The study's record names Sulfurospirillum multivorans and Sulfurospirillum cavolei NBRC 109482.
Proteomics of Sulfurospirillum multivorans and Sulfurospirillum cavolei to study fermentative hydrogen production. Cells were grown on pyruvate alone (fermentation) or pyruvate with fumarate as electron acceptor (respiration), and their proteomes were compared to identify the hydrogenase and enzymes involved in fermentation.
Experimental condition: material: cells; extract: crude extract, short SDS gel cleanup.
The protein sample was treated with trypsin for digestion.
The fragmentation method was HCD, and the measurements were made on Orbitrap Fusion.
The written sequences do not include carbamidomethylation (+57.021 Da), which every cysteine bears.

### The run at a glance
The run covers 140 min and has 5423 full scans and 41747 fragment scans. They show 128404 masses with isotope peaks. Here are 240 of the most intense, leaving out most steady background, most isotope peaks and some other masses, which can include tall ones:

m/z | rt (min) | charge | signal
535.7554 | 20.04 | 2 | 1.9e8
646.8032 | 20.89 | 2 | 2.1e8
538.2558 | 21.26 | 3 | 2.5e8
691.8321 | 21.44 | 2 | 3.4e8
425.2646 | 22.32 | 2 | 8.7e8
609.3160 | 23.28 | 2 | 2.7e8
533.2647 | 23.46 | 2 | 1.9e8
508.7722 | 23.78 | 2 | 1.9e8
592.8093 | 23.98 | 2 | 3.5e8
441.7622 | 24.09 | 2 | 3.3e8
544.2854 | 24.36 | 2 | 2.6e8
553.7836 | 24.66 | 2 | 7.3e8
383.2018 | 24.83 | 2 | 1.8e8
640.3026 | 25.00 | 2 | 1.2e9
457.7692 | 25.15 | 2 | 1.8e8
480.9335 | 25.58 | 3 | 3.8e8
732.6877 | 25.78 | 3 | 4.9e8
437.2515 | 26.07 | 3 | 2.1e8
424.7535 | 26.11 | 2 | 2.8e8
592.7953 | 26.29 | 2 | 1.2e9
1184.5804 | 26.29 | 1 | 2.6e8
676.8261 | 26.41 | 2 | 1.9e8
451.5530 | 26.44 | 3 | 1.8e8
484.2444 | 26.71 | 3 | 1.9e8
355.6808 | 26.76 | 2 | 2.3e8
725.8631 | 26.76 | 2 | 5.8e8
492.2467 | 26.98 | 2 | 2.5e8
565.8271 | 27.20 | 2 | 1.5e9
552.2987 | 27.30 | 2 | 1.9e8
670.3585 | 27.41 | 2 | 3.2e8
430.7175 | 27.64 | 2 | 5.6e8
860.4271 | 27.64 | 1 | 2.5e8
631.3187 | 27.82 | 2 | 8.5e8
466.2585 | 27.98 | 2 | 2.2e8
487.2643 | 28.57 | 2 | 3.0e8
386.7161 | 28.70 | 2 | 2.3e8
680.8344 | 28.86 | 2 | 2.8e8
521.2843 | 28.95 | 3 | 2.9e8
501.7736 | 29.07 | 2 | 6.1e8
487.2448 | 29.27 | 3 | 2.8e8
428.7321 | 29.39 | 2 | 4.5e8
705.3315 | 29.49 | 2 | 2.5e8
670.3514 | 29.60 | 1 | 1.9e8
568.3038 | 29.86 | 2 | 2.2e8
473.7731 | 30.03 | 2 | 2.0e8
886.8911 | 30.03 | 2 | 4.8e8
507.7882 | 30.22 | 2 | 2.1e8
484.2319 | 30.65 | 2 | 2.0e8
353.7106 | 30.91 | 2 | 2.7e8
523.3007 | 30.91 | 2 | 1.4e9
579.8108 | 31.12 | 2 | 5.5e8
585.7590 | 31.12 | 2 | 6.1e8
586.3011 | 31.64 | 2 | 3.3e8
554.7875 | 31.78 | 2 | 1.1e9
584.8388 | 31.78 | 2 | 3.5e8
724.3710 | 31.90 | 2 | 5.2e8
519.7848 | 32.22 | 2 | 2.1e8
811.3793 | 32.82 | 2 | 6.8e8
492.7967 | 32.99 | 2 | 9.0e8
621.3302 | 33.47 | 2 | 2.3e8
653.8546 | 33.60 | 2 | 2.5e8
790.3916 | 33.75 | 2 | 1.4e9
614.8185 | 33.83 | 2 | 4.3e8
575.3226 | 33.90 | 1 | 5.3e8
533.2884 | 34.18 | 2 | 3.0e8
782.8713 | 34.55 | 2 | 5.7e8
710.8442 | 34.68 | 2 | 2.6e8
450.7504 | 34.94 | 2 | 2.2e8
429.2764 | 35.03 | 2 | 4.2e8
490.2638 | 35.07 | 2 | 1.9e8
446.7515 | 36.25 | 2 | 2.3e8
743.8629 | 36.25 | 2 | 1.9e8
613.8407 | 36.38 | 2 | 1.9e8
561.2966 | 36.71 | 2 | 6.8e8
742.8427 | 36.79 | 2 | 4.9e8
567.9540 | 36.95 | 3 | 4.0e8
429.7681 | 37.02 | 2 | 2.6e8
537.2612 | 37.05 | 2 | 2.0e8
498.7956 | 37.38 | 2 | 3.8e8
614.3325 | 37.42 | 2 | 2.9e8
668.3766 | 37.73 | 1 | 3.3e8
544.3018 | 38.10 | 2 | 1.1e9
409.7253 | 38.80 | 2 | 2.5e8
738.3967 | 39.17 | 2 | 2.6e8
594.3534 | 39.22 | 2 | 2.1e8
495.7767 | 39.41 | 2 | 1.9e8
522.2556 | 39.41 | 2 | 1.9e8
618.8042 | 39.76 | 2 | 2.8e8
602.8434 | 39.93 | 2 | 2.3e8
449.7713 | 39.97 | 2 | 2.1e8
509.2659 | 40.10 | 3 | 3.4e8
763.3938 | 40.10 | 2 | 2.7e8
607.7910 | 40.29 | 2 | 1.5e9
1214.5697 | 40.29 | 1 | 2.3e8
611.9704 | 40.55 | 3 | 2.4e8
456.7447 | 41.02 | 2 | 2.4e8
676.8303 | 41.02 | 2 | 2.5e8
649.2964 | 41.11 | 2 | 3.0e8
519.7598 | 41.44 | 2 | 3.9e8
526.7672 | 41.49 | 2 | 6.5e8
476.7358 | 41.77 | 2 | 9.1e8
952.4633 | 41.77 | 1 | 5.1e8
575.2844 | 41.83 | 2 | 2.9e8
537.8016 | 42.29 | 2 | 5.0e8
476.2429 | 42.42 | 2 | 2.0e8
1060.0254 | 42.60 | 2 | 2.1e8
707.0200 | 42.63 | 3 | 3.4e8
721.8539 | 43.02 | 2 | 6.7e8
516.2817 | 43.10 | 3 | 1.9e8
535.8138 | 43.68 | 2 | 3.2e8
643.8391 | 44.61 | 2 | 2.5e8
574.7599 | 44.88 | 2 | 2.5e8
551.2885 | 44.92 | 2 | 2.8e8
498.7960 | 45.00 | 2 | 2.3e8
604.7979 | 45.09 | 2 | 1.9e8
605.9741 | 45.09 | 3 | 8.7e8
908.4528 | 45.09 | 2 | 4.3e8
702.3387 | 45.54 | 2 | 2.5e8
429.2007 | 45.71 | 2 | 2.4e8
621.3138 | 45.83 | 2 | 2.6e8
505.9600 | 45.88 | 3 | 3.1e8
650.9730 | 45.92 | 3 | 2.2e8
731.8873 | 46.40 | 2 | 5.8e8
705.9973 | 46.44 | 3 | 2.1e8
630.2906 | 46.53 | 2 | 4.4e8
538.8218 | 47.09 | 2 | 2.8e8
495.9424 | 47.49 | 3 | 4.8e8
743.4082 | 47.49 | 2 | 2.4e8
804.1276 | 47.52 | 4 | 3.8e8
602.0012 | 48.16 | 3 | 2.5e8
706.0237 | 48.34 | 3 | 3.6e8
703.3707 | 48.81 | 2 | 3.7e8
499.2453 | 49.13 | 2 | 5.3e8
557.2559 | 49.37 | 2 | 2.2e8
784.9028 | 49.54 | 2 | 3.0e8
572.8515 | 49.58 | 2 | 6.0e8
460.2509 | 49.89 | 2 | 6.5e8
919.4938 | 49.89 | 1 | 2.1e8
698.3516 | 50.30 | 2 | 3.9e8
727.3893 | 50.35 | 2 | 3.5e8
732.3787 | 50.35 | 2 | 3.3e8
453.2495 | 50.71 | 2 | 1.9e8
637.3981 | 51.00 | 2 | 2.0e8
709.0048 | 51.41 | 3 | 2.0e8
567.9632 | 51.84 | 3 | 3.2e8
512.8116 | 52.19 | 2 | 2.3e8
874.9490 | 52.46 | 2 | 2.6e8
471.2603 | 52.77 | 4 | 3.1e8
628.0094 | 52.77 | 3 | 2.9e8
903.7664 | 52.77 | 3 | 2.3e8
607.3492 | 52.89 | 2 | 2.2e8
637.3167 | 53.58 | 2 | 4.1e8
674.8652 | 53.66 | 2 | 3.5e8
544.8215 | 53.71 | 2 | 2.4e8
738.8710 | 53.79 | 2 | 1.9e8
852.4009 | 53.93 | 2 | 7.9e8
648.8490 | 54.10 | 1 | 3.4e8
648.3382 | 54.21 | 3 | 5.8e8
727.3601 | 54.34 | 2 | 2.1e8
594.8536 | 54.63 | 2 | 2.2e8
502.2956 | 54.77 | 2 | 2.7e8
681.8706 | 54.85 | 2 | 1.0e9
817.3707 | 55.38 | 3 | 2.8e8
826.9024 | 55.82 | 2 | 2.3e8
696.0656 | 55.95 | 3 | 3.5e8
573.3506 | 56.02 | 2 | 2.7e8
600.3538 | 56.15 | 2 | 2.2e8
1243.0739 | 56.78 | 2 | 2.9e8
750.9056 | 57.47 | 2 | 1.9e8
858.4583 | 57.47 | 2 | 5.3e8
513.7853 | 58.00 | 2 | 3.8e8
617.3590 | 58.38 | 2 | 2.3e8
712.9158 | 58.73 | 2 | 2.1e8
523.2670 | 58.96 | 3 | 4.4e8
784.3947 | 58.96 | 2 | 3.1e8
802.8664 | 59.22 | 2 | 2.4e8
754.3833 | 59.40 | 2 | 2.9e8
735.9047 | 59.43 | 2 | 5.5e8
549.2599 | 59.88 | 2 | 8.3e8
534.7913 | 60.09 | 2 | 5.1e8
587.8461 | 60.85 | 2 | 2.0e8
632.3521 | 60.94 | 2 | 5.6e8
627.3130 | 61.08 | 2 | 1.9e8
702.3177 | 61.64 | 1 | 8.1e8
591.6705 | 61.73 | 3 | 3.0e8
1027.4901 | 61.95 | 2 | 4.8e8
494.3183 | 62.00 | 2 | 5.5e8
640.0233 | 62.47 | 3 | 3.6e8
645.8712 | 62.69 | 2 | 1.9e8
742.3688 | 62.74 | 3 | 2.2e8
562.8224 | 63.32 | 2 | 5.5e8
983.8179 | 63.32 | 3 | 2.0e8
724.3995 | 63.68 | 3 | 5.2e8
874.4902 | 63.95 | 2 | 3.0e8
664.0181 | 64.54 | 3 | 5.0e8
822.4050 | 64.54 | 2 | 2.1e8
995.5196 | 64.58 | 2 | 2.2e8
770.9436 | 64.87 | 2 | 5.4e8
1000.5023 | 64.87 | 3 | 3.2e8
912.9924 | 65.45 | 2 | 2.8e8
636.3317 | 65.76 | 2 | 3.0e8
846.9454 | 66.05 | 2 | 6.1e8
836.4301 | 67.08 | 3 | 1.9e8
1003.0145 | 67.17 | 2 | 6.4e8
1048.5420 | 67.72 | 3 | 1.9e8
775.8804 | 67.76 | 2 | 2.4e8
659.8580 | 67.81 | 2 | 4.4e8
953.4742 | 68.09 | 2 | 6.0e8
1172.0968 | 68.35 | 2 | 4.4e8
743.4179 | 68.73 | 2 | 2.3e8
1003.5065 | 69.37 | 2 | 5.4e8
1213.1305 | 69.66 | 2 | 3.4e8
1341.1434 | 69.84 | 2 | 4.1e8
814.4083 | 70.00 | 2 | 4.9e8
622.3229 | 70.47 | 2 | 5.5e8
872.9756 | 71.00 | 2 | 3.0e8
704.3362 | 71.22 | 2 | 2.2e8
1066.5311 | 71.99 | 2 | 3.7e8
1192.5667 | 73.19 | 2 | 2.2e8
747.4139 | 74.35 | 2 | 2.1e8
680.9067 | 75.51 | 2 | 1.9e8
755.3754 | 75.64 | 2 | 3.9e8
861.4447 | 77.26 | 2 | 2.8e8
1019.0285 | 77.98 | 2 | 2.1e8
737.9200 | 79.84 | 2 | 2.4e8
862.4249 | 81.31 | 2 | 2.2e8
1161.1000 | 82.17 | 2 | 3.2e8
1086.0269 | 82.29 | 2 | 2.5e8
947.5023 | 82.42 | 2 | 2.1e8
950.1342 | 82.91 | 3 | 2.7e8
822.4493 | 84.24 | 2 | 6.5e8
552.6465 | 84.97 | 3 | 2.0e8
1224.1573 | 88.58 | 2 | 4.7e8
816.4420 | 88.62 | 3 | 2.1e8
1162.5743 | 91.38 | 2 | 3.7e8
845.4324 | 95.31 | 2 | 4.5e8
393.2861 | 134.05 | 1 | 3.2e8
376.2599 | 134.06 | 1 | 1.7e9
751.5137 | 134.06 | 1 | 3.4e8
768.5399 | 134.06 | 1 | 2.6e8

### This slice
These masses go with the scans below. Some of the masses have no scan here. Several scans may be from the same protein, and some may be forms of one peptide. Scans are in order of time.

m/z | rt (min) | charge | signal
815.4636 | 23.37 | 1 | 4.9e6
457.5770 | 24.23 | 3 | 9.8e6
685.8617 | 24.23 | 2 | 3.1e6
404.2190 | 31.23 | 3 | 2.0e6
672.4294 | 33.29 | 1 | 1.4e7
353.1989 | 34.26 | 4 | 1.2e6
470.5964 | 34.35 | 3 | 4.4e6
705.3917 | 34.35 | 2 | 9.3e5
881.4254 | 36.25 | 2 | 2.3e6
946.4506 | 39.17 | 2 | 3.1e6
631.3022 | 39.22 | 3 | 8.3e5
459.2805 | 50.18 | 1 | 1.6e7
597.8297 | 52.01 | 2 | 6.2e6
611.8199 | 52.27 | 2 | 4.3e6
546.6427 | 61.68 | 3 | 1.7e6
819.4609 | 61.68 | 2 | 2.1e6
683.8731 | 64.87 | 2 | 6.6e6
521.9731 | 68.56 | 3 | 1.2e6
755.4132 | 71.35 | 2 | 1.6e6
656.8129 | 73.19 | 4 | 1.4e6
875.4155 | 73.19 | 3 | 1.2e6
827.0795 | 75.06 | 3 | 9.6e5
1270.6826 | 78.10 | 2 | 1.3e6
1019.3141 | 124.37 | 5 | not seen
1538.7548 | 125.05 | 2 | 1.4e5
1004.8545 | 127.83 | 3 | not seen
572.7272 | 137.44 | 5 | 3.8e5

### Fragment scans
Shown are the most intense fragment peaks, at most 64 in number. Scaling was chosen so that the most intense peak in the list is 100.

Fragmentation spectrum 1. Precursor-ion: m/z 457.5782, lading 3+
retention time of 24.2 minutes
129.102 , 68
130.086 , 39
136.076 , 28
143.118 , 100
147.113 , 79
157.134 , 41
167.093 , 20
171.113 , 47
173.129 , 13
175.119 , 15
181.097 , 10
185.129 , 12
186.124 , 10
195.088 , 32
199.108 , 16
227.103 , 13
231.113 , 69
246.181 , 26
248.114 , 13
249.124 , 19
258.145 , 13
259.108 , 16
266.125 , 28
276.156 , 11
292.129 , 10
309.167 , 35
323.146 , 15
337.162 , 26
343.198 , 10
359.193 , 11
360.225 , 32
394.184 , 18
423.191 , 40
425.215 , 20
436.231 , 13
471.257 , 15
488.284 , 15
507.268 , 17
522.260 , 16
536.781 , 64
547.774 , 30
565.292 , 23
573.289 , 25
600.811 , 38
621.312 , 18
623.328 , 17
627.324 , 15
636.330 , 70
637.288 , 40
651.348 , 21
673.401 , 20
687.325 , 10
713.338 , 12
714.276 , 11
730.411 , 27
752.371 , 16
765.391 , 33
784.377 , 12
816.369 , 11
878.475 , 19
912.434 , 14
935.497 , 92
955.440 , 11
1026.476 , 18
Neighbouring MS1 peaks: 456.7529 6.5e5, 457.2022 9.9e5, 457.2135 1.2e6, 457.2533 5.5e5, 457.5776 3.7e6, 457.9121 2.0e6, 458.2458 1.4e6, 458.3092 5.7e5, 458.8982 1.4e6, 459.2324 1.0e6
Match: VAAGHGLNYQNVK
How sure: 99%
Protein: Pyridoxine 5'-phosphate synthase (pdxJ, A0AA86DZK6)
Peak labels: 143.118 a2; 935.497 y8; 147.113 y1; 636.330 y12(2+); 129.102 y1-H2O; 536.781 y9(2+); 171.113 b2; 130.086 y1-NH3; 600.811 y11(2+); 765.391 y6; 360.225 y3; 195.088 int(GH); 136.076 imm. Y; 266.125 int(AGH); 337.162 int(AAGH); 246.181 y2; 565.292 y10(2+); 651.348 y5; 167.093 int(GH-CO); 878.475 y7; 488.284 y4; 323.146 int(AGHG); 471.257 y4-NH3; 436.231 b5; 343.198 y3-NH3; 292.129 int(YQ)

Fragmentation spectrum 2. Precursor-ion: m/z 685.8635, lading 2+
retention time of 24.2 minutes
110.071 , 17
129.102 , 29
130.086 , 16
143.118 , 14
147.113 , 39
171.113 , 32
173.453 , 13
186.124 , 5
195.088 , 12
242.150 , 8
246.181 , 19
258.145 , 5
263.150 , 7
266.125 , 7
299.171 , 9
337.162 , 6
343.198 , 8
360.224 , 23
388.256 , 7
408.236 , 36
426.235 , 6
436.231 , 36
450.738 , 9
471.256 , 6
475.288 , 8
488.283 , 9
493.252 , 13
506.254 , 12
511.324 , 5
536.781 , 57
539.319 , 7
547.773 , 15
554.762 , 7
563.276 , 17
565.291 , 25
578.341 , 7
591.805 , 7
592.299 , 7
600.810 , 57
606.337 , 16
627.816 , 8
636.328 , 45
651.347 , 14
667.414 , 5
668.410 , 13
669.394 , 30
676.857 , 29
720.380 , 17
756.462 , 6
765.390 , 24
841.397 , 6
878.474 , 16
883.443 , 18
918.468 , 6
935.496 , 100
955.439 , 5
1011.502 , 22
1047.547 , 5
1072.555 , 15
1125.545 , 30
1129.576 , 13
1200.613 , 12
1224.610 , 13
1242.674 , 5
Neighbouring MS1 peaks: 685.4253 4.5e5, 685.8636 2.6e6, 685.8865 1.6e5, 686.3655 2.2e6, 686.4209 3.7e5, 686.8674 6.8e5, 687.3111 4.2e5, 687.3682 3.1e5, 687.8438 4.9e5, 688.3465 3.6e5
The same neutral mass as scan 1, in a different charge state and at about the same time. Recurring here: scan 1's y5, y6, y7, y8, y9(2+), y10(2+), y11(2+) and y12(2+).
Match: VAAGHGLNYQNVK
How sure: 99%
Protein: Pyridoxine 5'-phosphate synthase (pdxJ, A0AA86DZK6)
Peak labels: 935.496 y8; 536.781 y9(2+); 600.810 y11(2+); 636.328 y12(2+); 147.113 y1; 408.236 a5; 436.231 b5; 171.113 b2; 1125.545 b11; 129.102 y1-H2O; 676.857 parent-H2O(2+); 565.291 y10(2+); 765.390 y6; 360.224 y3; 1011.502 b10; 246.181 y2; 883.443 b9; 720.380 b8; 563.276 b11(2+); 110.071 imm. H; 606.337 b7; 878.474 y7; 130.086 y1-NH3; 1072.555 y9; 143.118 a2; 651.347 y5; 1224.610 b12; 1129.576 y10; 493.252 b6; 195.088 int(GH); 1200.613 y11; 506.254 b10(2+); 299.171 b4; 488.283 y4; 242.150 b3; 627.816 y12-NH3(2+); 343.198 y3-NH3; 592.299 y11-NH3(2+); 554.762 b11-NH3(2+); 266.125 int(AGH); 578.341 a7; 918.468 y8-NH3; 471.256 y4-NH3; 337.162 int(AAGH)

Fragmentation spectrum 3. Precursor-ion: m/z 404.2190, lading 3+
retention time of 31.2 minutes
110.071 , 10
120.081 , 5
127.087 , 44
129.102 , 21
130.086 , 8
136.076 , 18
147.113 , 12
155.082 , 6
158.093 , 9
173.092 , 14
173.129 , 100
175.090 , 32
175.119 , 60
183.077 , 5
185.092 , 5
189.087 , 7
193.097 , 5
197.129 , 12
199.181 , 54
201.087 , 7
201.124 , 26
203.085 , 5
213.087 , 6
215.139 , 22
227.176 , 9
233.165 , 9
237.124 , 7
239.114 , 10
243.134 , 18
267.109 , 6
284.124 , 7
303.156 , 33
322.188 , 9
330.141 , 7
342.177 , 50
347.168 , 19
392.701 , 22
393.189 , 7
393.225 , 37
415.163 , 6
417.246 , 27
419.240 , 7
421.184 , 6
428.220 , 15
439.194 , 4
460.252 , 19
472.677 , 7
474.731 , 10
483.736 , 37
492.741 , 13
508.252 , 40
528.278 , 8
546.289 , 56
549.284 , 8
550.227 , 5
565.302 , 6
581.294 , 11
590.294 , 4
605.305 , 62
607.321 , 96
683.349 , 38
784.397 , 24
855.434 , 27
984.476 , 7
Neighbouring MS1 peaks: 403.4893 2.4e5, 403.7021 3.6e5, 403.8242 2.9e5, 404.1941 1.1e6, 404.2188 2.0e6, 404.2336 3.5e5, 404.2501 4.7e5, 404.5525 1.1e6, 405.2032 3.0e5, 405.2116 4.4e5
Match: LLEATHELER
How sure: 99%
Protein: Pyridoxine 5'-phosphate synthase (pdxJ, A0AA86DZK6)
Peak labels: 175.119 y1; 546.289 y4; 199.181 a2; 342.177 y5(2+); 683.349 y5; 483.736 y8-H2O(2+); 855.434 y7; 417.246 y3; 784.397 y6; 392.701 y6(2+); 428.220 y7(2+); 492.741 y8(2+); 110.071 imm. H; 158.093 y1-NH3; 227.176 b2; 549.284 y9(2+); 528.278 y4-H2O; 984.476 y8; 439.194 int(EATH)

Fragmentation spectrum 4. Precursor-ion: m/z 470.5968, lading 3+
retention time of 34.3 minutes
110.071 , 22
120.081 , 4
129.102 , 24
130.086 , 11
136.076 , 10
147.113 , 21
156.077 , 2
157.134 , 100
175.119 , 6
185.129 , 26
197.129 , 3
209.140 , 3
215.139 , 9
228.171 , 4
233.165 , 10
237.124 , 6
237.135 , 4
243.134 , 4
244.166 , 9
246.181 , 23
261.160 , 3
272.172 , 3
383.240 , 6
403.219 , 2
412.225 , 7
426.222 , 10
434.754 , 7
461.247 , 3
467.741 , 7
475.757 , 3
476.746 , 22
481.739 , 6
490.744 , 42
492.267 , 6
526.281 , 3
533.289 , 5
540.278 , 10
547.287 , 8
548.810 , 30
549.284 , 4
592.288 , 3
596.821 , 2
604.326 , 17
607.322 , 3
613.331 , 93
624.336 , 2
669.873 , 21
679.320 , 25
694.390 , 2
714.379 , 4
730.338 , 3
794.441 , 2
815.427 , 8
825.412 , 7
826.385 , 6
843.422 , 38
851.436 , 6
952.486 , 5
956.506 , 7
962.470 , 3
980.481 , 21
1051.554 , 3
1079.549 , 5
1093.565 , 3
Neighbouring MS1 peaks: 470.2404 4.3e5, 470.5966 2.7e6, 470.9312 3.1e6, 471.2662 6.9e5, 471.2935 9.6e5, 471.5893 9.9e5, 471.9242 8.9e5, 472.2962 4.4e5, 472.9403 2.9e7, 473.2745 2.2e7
Match: ALELDRESLHVK
How sure: 99%
Protein: Pyridoxine 5'-phosphate synthase (pdxJ, A0AA86DZK6)
Peak labels: 157.134 a2; 613.331 y10(2+); 548.810 y9(2+); 185.129 b2; 129.102 y1-H2O; 246.181 y2; 110.071 imm. H; 147.113 y1; 669.873 y11(2+); 604.326 y10-H2O(2+); 130.086 y1-NH3; 215.139 int(LE-CO); 434.754 y7(2+); 383.240 y3; 492.267 y8(2+); 237.135 int(HV); 228.171 y2-H2O; 243.134 int(LE); 209.140 int(HV-CO); 694.390 y6-H2O

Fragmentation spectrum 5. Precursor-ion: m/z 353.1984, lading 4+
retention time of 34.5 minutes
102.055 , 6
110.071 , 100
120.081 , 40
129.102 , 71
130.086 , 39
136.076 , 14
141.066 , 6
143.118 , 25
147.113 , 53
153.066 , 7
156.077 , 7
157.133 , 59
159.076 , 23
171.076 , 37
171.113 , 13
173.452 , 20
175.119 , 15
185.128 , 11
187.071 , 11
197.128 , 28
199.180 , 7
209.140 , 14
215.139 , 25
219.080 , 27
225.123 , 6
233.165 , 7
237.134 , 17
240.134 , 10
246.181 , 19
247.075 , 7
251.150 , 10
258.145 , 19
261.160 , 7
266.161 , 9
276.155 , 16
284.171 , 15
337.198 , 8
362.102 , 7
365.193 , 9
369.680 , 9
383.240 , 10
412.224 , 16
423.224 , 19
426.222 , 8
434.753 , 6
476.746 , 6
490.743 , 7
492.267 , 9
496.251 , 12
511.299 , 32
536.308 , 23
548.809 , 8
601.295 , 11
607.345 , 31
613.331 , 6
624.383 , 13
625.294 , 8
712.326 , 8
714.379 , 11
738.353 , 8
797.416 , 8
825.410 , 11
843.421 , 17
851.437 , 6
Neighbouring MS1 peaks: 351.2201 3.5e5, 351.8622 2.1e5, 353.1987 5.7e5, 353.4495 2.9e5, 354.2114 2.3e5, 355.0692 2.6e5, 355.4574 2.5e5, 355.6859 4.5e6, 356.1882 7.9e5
The same neutral mass as scan 4, at another charge and at about the same time. Shared peaks include that scan's b2, y1, y2, y3, y7(2+), y8(2+), y9(2+) and y10(2+).
Match: ALELDRESLHVK
How sure: 99%
Protein: Pyridoxine 5'-phosphate synthase (pdxJ, A0AA86DZK6)
Peak labels: 110.071 imm. H; 129.102 y1-H2O; 157.133 a2; 147.113 y1; 130.086 y1-NH3; 246.181 y2; 185.128 b2; 383.240 y3; 492.267 y8(2+); 548.809 y9(2+); 613.331 y10(2+); 434.753 y7(2+); 102.055 imm. E

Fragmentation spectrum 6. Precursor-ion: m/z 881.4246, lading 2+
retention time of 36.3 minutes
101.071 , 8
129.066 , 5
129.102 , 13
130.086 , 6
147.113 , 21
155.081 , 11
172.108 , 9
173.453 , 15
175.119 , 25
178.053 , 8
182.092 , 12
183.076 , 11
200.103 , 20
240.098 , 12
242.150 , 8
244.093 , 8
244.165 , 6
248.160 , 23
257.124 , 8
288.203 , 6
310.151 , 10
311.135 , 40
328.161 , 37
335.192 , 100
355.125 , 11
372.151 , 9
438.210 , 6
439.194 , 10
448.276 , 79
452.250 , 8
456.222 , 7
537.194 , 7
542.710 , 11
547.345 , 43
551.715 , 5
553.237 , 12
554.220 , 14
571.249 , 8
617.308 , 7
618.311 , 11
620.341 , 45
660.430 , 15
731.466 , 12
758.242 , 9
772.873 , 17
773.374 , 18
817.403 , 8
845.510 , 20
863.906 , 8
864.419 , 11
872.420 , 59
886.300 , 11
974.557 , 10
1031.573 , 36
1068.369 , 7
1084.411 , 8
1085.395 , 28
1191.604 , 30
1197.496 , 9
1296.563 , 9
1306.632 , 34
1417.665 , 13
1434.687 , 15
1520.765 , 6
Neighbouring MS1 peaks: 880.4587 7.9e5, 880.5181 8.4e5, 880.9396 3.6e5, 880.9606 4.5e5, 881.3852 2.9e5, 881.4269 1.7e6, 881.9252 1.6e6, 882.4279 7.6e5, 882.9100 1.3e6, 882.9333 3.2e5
Match: QAQQDCGENALVISTK
How sure: 99%
Protein: Flagellar biosynthesis protein FlhF (flhF, A0AA86AJ40)
Peak labels: 335.192 y3; 448.276 y4; 872.420 parent-H2O(2+); 547.345 y5; 311.135 b3-NH3; 328.161 b3; 1031.573 y10; 1306.632 y12; 1191.604 y11; 1085.395 b10-NH3; 248.160 y2; 147.113 y1; 845.510 y8; 200.103 b2; 773.374 y14-H2O(2+) M+1; 772.873 y14-H2O(2+); 660.430 y6; 1434.687 y13; 554.220 b5-NH3; 129.102 y1-H2O; 1417.665 y13-NH3; 553.237 b5-H2O; 182.092 b2-H2O; 731.466 y7; 183.076 b2-NH3; 439.194 b4-NH3; 974.557 y9; 310.151 b3-H2O; 172.108 a2; 1197.496 b11-H2O; 1296.563 b12-H2O; 372.151 int(QQD); 257.124 int(QQ); 1084.411 b10-H2O; 817.403 y15(2+); 101.071 a1; 244.093 int(QD); 571.249 b5; 456.222 b4; 438.210 b4-H2O; 130.086 y1-NH3

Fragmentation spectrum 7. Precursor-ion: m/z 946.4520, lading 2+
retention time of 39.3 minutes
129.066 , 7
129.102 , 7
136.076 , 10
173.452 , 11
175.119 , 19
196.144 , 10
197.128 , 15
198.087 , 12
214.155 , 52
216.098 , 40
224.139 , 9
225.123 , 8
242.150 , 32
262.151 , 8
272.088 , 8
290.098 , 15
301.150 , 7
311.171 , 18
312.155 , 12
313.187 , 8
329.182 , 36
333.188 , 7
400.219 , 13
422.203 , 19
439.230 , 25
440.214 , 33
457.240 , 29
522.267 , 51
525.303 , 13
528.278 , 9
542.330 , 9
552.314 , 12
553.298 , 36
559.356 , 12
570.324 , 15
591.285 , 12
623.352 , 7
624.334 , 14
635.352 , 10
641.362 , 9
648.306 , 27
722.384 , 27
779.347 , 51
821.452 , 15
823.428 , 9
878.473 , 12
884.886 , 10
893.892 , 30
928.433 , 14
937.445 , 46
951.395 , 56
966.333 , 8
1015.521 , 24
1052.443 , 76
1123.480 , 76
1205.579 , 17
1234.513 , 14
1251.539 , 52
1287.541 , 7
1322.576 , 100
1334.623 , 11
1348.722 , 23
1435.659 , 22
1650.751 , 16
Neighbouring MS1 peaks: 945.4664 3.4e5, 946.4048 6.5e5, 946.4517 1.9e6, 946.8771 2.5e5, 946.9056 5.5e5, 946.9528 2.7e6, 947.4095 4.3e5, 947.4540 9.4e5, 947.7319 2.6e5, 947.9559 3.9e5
Match: QISQIAQATGDMGGSNASR
How sure: 99%
Protein: Flagellar biosynthesis protein FlhF (flhF, A0AA86AJ40)
Peak labels: 1322.576 y14; 1052.443 y11; 1123.480 y12; 951.395 y10; 1251.539 y13; 214.155 a2; 779.347 y8; 937.445 parent-H2O(2+); 216.098 int(SQ); 553.298 b5-NH3; 329.182 b3; 440.214 b4-NH3; 242.150 b2; 457.240 b4; 648.306 y7; 439.230 b4-H2O; 1435.659 y15; 175.119 y1; 311.171 b3-H2O; 1650.751 y17; 570.324 b5; 1234.513 y13-NH3; 624.334 b6-NH3; 400.219 int(SQIA); 198.087 int(SQ-H2O); 312.155 b3-NH3; 552.314 b5-H2O; 591.285 y6; 641.362 b6; 542.330 a5; 823.428 b8-NH3; 224.139 b2-H2O; 262.151 y2; 313.187 int(QIA); 225.123 b2-NH3; 623.352 b6-H2O; 333.188 y3; 301.150 int(QAT)

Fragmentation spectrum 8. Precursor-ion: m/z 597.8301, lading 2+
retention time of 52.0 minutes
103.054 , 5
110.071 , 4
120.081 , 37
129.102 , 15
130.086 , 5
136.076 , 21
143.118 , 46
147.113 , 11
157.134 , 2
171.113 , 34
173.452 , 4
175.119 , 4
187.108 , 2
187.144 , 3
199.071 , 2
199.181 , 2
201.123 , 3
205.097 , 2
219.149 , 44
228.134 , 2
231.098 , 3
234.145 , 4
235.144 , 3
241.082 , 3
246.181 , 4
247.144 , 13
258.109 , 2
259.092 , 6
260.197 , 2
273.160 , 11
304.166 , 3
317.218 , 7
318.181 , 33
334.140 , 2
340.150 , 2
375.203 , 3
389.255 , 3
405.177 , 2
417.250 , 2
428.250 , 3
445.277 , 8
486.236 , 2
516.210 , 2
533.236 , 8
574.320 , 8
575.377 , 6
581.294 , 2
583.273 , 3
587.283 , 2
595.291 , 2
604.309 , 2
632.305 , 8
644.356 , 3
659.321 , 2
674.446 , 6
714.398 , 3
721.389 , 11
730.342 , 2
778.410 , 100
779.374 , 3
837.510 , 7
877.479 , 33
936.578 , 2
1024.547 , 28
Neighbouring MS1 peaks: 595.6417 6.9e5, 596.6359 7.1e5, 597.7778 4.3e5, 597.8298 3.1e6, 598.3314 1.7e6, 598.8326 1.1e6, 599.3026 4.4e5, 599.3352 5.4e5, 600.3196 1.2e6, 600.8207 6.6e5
Match: AVFVGFEQAVK
How sure: 99%
Protein: Pyridoxine 5'-phosphate synthase (pdxJ, A0AA86DZK6)
Peak labels: 778.410 y7; 143.118 a2; 219.149 int(VF-CO); 120.081 imm. F; 171.113 b2; 318.181 b3; 877.479 y8; 1024.547 y9; 129.102 y1-H2O; 247.144 int(VF); 147.113 y1; 721.389 y6; 574.320 y5; 445.277 y4; 317.218 y3; 130.086 y1-NH3; 246.181 y2; 304.166 int(FVG); 389.255 a4; 428.250 y4-NH3; 405.177 int(FEQ); 258.109 int(EQ); 334.140 int(GFE); 417.250 b4; 205.097 int(GF)

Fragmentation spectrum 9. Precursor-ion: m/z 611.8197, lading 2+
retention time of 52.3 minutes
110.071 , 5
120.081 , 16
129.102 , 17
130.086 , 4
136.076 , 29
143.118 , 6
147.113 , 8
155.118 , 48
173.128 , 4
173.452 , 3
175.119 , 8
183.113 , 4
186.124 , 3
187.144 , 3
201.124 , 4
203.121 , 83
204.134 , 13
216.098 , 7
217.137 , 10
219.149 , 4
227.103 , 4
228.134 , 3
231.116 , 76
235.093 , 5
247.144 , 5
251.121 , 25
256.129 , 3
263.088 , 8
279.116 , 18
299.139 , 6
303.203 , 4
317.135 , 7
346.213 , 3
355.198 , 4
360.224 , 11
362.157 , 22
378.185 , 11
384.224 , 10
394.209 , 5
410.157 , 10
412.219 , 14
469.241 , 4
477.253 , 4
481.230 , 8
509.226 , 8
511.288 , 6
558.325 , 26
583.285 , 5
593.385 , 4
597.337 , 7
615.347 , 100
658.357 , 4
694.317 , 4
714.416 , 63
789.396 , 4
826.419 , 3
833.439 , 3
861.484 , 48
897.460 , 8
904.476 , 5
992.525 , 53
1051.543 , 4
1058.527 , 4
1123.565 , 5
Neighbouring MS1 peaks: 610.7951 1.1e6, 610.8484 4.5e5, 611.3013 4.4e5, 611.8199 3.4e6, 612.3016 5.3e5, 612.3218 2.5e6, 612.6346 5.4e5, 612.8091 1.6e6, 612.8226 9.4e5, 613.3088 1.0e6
Match: VMMFVGPTGVGK
How sure: 99%
Protein: Flagellar biosynthesis protein FlhF (flhF, A0AA86AJ40)
Peak labels: 615.347 y7; 203.121 a2; 231.116 b2; 714.416 y8; 992.525 y10; 861.484 y9; 558.325 y6; 251.121 int(MF-CO); 362.157 b3; 279.116 int(MF); 129.102 y1-H2O; 120.081 imm. F; 412.219 int(PTGVG); 204.134 y2; 360.224 y4; 378.185 int(MFV); 410.157 int(MMF); 263.088 int(MM); 481.230 a4; 509.226 b4; 147.113 y1; 597.337 y7-H2O; 235.093 int(MM-CO); 1123.565 y11; 247.144 int(FV); 130.086 y1-NH3; 219.149 int(FV-CO); 355.198 int(VGPT); 303.203 y3; 256.129 int(GPT); 186.124 y2-H2O

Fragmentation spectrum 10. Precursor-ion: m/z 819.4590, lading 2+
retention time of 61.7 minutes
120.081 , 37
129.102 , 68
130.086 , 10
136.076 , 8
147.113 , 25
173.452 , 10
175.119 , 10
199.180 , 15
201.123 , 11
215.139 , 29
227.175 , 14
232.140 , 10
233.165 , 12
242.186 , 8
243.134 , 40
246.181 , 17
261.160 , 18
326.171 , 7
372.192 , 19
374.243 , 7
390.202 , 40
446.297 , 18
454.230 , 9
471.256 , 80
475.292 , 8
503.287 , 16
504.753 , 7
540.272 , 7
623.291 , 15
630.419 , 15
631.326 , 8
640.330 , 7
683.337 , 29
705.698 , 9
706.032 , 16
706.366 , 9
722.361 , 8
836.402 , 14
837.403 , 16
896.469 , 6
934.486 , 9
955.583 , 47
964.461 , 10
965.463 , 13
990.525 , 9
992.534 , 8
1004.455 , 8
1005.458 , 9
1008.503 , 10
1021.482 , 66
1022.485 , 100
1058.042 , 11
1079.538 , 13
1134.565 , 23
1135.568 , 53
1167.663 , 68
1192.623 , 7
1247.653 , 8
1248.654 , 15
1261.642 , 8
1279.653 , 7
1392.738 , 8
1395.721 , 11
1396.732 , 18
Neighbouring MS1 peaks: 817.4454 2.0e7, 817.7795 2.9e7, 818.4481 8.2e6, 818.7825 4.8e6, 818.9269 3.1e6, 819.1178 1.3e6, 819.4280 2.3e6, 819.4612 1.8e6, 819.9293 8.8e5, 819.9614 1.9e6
Match: KINDPDPLDAISLVK
How sure: 99%
Protein: Pyridoxine 5'-phosphate synthase (pdxJ, A0AA86DZK6)
Peak labels: 471.256 b4; 1167.663 y11; 129.102 y1-H2O; 955.583 y9; 683.337 b6; 147.113 y1; 1396.732 y13; 446.297 y4; 246.181 y2; 630.419 y6; 1079.538 b10; 1008.503 b9; 130.086 y1-NH3; 454.230 b4-NH3; 1392.738 b13; 242.186 b2; 631.326 b12-H2O(2+); 1261.642 b12-H2O; 1279.653 b12; 1192.623 b11; 540.272 b10(2+); 640.330 b12(2+); 504.753 b9(2+); 326.171 int(DPL)

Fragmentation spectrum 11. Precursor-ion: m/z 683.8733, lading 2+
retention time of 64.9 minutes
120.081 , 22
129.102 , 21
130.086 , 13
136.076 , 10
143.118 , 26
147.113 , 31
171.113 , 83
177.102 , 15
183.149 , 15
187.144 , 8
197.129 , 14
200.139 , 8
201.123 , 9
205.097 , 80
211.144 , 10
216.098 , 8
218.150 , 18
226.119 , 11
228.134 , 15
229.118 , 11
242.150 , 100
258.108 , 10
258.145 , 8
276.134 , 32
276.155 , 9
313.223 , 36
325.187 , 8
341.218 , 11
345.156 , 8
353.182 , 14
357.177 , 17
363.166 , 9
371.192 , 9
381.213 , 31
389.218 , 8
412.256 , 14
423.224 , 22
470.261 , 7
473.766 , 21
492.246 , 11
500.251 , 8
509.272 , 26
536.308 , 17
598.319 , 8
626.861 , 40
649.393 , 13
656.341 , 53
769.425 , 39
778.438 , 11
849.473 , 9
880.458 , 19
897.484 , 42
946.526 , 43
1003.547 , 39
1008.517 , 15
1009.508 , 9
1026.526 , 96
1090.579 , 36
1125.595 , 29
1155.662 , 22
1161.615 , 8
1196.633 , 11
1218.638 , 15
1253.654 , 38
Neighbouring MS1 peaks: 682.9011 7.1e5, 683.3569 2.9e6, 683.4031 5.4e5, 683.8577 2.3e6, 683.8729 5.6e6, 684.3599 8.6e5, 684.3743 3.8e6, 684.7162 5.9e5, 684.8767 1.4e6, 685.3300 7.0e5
Match: IGAVEQLFQYAK
How sure: 99%
Protein: Flagellar biosynthesis protein FlhF (flhF, A0AA86AJ40)
Peak labels: 242.150 b3; 1026.526 y8; 171.113 b2; 656.341 y5; 897.484 y7; 769.425 y6; 1253.654 y11; 313.223 a4; 381.213 y3; 147.113 y1; 1125.595 y9; 143.118 a2; 509.272 y4; 120.081 imm. F; 129.102 y1-H2O; 880.458 y7-NH3; 218.150 y2; 357.177 int(VEQ); 228.134 int(GAV); 1008.517 y8-H2O; 353.182 int(EQL-H2O); 130.086 y1-NH3; 492.246 y4-NH3; 1196.633 y10; 229.118 int(VE); 341.218 b4; 136.076 imm. Y; 258.108 int(EQ); 371.192 int(EQL); 1009.508 y8-NH3; 201.123 y2-NH3; 389.218 int(QLF); 200.139 y2-H2O; 598.319 b6; 470.261 b5
Apparently also in the isolation window: FGASGPAELLFEK (2+), giving 205.097 b2; 276.134 b3; 276.155 y2; 363.166 b4; 423.224 y3; 536.308 y4; 649.393 y5; 778.438 y6; 849.473 y7; 946.526 y8; 1003.547 y9; 1090.579 y10; 1161.615 y11; 1218.638 y12

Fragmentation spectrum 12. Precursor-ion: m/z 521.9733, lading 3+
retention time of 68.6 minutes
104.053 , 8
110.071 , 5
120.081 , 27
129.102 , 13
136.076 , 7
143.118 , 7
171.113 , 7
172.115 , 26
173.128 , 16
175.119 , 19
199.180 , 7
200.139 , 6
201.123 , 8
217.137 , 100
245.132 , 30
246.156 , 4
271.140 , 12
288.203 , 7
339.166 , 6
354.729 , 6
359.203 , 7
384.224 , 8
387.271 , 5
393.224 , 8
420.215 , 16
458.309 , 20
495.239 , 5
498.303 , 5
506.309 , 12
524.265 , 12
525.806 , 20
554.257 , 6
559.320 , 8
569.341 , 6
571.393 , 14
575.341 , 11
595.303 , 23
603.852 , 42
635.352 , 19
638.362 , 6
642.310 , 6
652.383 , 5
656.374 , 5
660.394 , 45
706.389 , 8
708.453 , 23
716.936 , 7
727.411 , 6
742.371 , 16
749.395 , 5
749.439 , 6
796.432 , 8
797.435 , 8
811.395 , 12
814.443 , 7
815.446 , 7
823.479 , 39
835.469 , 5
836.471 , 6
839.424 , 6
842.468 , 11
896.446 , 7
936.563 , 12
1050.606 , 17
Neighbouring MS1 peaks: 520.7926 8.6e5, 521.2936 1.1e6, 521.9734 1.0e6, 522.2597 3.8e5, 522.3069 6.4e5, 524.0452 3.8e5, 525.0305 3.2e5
Match: MLLGVNIDHIAVLR
How sure: 99%
Protein: Pyridoxine 5'-phosphate synthase (pdxJ, A0AA86DZK6)
Peak labels: 217.137 a2; 660.394 y12(2+); 603.852 y11(2+); 823.479 y7; 245.132 b2; 708.453 y6; 458.309 y4; 525.806 y9(2+); 175.119 y1; 1050.606 y9; 571.393 y5; 936.563 y8; 271.140 int(GVN); 575.341 y10(2+); 104.053 imm. M; 384.224 int(LGVN); 716.936 y13(2+); 143.118 int(LG-CO); 171.113 int(LG); 288.203 y2; 354.729 y6(2+); 110.071 imm. H; 387.271 y3
Apparently also in the isolation window: FGPFAFMAR (2+), giving 246.156 y2; 524.265 y4; 595.303 y5; 742.371 y6; 839.424 y7; 896.446 y8

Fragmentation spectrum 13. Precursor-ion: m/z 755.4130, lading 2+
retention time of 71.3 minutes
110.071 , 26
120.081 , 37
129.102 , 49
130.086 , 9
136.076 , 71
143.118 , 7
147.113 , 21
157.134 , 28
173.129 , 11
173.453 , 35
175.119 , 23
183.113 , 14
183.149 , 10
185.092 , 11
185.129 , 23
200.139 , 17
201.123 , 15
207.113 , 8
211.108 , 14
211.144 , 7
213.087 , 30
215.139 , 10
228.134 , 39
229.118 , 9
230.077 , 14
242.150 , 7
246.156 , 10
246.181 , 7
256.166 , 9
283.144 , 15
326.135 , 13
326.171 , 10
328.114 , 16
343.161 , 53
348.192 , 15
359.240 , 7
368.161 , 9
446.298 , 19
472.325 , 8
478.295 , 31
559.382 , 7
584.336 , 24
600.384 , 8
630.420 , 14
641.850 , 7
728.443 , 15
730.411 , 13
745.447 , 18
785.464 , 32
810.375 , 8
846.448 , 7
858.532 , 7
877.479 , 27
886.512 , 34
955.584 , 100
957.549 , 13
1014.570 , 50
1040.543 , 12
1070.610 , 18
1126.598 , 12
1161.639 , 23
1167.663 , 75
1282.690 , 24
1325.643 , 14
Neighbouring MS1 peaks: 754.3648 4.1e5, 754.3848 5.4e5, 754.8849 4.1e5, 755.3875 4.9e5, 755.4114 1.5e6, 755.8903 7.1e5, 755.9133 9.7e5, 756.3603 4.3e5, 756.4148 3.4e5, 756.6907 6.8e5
Compared with scan 10, the neutral mass is about 128.09 Da lighter. Recurring here: that scan's y1, y2, y4, y6, y9 and y11. Moved by the same mass: that scan's b4 to 343.161 (b3 here).
Match: INDPDPLDAISLVK
How sure: 99%
Protein: Pyridoxine 5'-phosphate synthase (pdxJ, A0AA86DZK6)
Peak labels: 955.584 y9; 1167.663 y11; 343.161 b3; 129.102 y1-H2O; 228.134 b2; 478.295 y9(2+); 1282.690 y12; 584.336 y11(2+); 147.113 y1; 446.298 y4; 745.447 y7; 1070.610 y10; 200.139 a2; 328.114 int(DPD); 630.420 y6; 211.108 b2-NH3; 326.135 b3-NH3; 326.171 int(DPL); 130.086 y1-NH3; 559.382 y5; 858.532 y8; 246.181 y2; 641.850 y12(2+)

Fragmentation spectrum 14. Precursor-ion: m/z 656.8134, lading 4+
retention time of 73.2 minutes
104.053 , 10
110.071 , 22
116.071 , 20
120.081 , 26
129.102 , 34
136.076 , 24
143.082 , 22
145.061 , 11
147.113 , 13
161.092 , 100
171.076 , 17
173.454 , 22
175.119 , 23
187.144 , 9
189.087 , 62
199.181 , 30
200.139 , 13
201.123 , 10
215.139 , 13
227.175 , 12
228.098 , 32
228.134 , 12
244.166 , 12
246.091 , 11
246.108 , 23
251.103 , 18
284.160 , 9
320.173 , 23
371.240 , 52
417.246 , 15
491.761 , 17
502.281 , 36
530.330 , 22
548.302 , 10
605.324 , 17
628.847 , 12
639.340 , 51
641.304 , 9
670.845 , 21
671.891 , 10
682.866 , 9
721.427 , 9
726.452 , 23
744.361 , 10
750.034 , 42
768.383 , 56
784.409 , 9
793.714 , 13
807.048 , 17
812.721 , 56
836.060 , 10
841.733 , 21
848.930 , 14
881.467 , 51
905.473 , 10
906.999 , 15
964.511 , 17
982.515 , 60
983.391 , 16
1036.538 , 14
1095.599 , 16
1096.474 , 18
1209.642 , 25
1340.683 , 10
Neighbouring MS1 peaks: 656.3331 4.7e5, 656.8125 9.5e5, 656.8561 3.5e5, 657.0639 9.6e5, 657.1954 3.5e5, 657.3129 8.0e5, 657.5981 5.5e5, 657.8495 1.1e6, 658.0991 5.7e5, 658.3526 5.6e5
Match: TSGMGEDHLENIMNLTLEHMPVR
How sure: 99%
Protein: Flagellar biosynthesis protein FlhF (flhF, A0AA86AJ40)
Peak labels: 161.092 a2; 189.087 b2; 982.515 y8; 768.383 y6; 812.721 y21(3+); 371.240 y3; 639.340 y5; 881.467 y7; 750.034 y19(3+); 502.281 y4; 228.098 b3-H2O; 1209.642 y10; 320.173 y5(2+); 246.108 b3; 175.119 y1; 110.071 imm. H; 841.733 y22(3+); 670.845 y11(2+); 605.324 y10(2+); 964.511 y8-H2O; 171.076 b2-H2O; 491.761 y8(2+); 1095.599 y9; 848.930 y14(2+); 200.139 int(NI-CO); 215.139 int(LT); 793.714 y20(3+); 228.134 int(NI); 246.091 int(MN); 145.061 int(SG); 548.302 y9(2+); 104.053 imm. M; 1340.683 y11; 905.473 y15(2+); 784.409 y13(2+); 187.144 int(LT-CO)

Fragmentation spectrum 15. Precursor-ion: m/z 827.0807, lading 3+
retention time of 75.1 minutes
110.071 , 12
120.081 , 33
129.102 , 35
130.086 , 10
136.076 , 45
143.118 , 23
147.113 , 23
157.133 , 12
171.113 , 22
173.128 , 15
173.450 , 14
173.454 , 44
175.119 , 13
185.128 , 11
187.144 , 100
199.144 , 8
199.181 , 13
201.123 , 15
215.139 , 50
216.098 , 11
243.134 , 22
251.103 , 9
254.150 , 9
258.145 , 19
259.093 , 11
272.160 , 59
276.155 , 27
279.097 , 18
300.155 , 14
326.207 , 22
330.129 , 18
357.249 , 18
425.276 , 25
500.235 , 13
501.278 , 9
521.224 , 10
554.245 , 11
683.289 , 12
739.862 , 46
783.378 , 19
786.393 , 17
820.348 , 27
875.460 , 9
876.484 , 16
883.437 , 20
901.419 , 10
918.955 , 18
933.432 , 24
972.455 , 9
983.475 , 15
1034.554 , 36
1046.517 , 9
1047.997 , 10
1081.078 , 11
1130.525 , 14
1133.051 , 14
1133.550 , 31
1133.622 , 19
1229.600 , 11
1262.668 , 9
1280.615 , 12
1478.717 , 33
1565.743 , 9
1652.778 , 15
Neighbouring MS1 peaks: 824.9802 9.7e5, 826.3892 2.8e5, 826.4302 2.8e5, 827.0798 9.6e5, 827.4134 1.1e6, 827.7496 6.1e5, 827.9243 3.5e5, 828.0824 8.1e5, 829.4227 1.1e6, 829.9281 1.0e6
Match: TLGLEEAISSPTFSILHEYDEK
How sure: 99%
Protein: tRNA threonylcarbamoyladenosine biosynthesis protein TsaE (SMUL_1504, A0AA86ALQ4)
Peak labels: 187.144 a2; 272.160 b3; 215.139 b2; 739.862 y12(2+); 136.076 imm. Y; 129.102 y1-H2O; 120.081 imm. F; 1478.717 y12; 1133.550 y9; 276.155 y2; 820.348 y6; 933.432 y7; 147.113 y1; 143.118 int(LG-CO); 171.113 int(LG); 243.134 int(LE); 883.437 y15(2+); 783.378 y13(2+); 258.145 y2-H2O; 918.955 y16(2+); 279.097 int(YD); 330.129 int(EEA); 1652.778 y14; 983.475 y17(2+); 201.123 int(IS); 173.128 int(IS-CO); 300.155 int(GLE); 1133.051 y20(2+); 110.071 imm. H; 1280.615 y10; 683.289 y5; 157.133 int(AI-CO); 554.245 y4; 185.128 int(AI); 259.093 int(EE); 130.086 y1-NH3; 1047.997 y18(2+); 1565.743 y13; 254.150 b3-H2O; 251.103 int(YD-CO); 1046.517 y8

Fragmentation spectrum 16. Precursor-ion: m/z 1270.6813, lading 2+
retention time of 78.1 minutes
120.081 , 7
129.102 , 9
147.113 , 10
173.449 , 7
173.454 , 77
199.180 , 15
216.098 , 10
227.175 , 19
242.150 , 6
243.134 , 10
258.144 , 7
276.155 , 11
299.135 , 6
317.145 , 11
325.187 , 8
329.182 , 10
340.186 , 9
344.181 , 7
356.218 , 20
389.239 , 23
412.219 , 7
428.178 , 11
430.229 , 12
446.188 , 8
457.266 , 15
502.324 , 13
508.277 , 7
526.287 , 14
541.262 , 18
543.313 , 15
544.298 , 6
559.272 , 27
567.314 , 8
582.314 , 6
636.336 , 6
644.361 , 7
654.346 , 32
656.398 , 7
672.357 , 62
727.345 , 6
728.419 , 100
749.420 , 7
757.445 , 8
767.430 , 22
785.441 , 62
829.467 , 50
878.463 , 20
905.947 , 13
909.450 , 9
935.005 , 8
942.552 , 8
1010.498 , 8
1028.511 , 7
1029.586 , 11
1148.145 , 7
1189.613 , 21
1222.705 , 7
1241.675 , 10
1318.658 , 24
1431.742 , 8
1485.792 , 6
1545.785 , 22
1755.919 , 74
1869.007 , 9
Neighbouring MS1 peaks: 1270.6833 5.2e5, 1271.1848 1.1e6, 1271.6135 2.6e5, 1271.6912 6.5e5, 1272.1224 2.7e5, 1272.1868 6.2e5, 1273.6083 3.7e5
Match: IIETSQLPINLECSITPEIIEK
How sure: 99%
Protein: Pyridoxine 5'-phosphate synthase (pdxJ, A0AA86DZK6)
Peak labels: 728.419 y6; 1755.919 y15; 785.441 b7; 672.357 b6; 829.467 y7; 654.346 b6-H2O; 1318.658 y11; 389.239 y3; 767.430 b7-H2O; 1545.785 y13; 1189.613 y10; 356.218 b3; 878.463 y15(2+); 227.175 b2; 457.266 b4; 199.180 a2; 526.287 b5-H2O; 502.324 y4; 430.229 int(TSQL); 1029.586 y9; 317.145 int(TSQ); 276.155 y2; 216.098 int(SQ); 147.113 y1; 329.182 int(SQL); 243.134 int(IE); 1869.007 y16; 129.102 y1-H2O; 340.186 int(PEI); 567.314 int(PINLE); 757.445 a7; 935.005 y16(2+); 1431.742 y12; 446.188 int(ETSQ); 942.552 y8; 325.187 int(PIN); 1222.705 b11; 644.361 a6; 344.181 int(IET); 258.144 y2-H2O; 582.314 int(PEIIE); 544.298 b5; 299.135 int(TSQ-H2O); 727.345 int(PINLEC); 242.150 int(QL)

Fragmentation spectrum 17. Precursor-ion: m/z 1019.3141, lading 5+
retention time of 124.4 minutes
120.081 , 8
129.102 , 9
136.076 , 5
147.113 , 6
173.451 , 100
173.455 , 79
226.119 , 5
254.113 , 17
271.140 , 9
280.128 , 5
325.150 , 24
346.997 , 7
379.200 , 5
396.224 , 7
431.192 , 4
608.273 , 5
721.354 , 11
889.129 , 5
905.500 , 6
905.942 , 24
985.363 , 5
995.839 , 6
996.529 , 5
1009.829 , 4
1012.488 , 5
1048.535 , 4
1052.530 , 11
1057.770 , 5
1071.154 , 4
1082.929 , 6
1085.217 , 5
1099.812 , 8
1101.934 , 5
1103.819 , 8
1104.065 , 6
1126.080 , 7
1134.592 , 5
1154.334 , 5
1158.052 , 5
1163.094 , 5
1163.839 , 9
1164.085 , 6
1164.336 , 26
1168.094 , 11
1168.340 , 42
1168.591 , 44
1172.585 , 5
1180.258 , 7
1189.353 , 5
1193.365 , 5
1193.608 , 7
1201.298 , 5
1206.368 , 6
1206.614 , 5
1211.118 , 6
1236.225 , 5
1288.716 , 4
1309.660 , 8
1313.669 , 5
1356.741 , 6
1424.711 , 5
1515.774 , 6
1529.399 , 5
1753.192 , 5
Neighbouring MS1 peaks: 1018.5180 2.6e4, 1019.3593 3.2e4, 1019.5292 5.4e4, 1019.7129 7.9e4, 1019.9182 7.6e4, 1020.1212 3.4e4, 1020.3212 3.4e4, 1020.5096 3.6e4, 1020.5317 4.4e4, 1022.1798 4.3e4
Match: unknown

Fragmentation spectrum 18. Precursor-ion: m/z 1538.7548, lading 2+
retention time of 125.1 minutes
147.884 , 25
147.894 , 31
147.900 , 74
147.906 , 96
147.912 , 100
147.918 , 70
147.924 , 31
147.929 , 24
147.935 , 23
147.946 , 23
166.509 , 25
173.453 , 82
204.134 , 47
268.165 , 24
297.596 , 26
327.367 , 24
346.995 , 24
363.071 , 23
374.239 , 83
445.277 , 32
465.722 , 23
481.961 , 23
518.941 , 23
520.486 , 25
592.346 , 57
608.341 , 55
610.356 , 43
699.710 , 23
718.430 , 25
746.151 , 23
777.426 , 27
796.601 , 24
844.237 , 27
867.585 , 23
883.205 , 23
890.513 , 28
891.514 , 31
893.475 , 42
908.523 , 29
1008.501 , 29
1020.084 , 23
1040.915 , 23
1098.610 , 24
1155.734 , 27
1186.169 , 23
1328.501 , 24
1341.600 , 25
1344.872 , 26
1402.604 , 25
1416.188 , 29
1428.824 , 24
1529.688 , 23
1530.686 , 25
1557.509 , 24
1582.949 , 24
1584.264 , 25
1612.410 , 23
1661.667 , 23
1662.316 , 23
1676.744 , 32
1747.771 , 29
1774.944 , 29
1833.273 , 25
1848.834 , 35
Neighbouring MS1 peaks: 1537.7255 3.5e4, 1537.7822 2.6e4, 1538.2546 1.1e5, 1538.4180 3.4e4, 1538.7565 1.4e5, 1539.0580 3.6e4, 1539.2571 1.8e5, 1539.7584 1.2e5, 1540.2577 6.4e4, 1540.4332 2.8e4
Match: no peptide assigned

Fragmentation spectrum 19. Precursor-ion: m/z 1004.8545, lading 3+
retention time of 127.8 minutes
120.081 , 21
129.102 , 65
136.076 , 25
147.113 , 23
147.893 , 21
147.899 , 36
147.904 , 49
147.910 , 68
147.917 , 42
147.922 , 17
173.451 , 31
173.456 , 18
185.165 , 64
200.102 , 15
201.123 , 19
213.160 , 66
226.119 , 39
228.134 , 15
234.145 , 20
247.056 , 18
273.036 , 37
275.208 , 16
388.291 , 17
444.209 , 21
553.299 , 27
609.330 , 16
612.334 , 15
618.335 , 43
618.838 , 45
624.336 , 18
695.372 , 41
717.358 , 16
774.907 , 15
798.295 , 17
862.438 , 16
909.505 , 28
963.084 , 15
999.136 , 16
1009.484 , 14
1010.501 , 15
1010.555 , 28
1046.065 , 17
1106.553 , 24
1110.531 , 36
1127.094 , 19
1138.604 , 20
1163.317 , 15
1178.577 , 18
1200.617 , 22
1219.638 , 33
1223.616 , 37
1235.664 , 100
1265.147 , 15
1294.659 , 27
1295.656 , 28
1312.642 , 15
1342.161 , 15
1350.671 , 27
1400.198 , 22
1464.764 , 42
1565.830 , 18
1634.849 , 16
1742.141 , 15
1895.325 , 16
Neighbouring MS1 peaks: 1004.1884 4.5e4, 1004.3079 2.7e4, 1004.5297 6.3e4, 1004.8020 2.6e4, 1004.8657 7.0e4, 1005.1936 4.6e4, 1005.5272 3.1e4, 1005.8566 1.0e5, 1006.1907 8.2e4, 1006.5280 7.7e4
Match: unassigned

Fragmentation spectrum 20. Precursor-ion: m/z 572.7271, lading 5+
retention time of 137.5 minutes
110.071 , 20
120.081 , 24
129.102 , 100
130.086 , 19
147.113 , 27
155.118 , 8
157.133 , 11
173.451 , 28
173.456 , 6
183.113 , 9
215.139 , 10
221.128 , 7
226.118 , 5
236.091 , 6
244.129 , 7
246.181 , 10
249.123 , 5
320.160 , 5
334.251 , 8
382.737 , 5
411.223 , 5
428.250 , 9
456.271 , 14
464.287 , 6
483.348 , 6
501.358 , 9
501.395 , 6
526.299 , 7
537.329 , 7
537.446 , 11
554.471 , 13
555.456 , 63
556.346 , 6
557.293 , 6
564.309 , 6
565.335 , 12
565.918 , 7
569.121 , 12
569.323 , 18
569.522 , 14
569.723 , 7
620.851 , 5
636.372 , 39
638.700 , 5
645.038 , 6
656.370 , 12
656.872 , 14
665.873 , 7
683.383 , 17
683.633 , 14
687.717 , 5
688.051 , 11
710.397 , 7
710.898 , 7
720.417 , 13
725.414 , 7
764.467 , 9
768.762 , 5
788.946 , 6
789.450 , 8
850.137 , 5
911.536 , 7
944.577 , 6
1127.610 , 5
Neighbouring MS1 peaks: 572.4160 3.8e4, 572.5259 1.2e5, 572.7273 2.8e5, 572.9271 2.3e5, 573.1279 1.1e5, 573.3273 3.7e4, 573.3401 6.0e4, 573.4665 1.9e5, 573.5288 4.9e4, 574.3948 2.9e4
Match: unidentified

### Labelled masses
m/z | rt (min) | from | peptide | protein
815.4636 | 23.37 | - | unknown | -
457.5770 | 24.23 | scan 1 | VAAGHGLNYQNVK | pdxJ
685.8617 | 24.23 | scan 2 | VAAGHGLNYQNVK | pdxJ
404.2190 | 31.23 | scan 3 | LLEATHELER | pdxJ
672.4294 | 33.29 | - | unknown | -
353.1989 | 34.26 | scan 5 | ALELDRESLHVK | pdxJ
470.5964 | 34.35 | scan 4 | ALELDRESLHVK | pdxJ
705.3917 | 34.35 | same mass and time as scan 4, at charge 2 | ALELDRESLHVK | pdxJ
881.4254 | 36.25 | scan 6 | QAQQDCGENALVISTK | flhF
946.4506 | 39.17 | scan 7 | QISQIAQATGDMGGSNASR | flhF
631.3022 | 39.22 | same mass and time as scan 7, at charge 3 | QISQIAQATGDMGGSNASR | flhF
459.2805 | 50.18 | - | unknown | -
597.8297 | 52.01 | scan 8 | AVFVGFEQAVK | pdxJ
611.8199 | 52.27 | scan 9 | VMMFVGPTGVGK | flhF
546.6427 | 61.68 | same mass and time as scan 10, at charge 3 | KINDPDPLDAISLVK | pdxJ
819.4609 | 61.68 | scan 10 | KINDPDPLDAISLVK | pdxJ
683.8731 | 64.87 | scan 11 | IGAVEQLFQYAK | flhF
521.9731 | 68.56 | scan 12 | MLLGVNIDHIAVLR | pdxJ
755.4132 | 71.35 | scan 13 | INDPDPLDAISLVK | pdxJ
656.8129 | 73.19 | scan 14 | TSGMGEDHLENIMNLTLEHMPVR | flhF
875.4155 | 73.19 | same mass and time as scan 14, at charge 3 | TSGMGEDHLENIMNLTLEHMPVR | flhF
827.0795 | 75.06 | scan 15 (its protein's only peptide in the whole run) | TLGLEEAISSPTFSILHEYDEK | tRNA threonylcarbamoyladenosine biosynthesis protein TsaE (A0AA86ALQ4) (rests on one peptide)
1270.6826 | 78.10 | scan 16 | IIETSQLPINLECSITPEIIEK | pdxJ
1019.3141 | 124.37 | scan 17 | unknown | -
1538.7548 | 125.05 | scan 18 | unknown | -
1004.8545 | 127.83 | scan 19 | unknown | -
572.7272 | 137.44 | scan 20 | unknown | -

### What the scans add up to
- Scans 1, 2, 3, 4, 5, 8, 10, 12, 13 and 16: 8 peptides of Pyridoxine 5'-phosphate synthase (pdxJ, A0AA86DZK6). These scans cover residues 1-14, 18-32, 58-79, 176-197, 209-221 and 242-252 of its 259 residues.
- Scans 6, 7, 9, 11 and 14: 5 peptides of Flagellar biosynthesis protein FlhF (flhF, A0AA86AJ40). These scans cover residues 17-32, 87-105, 163-185, 220-231 and 262-273 of its 426 residues.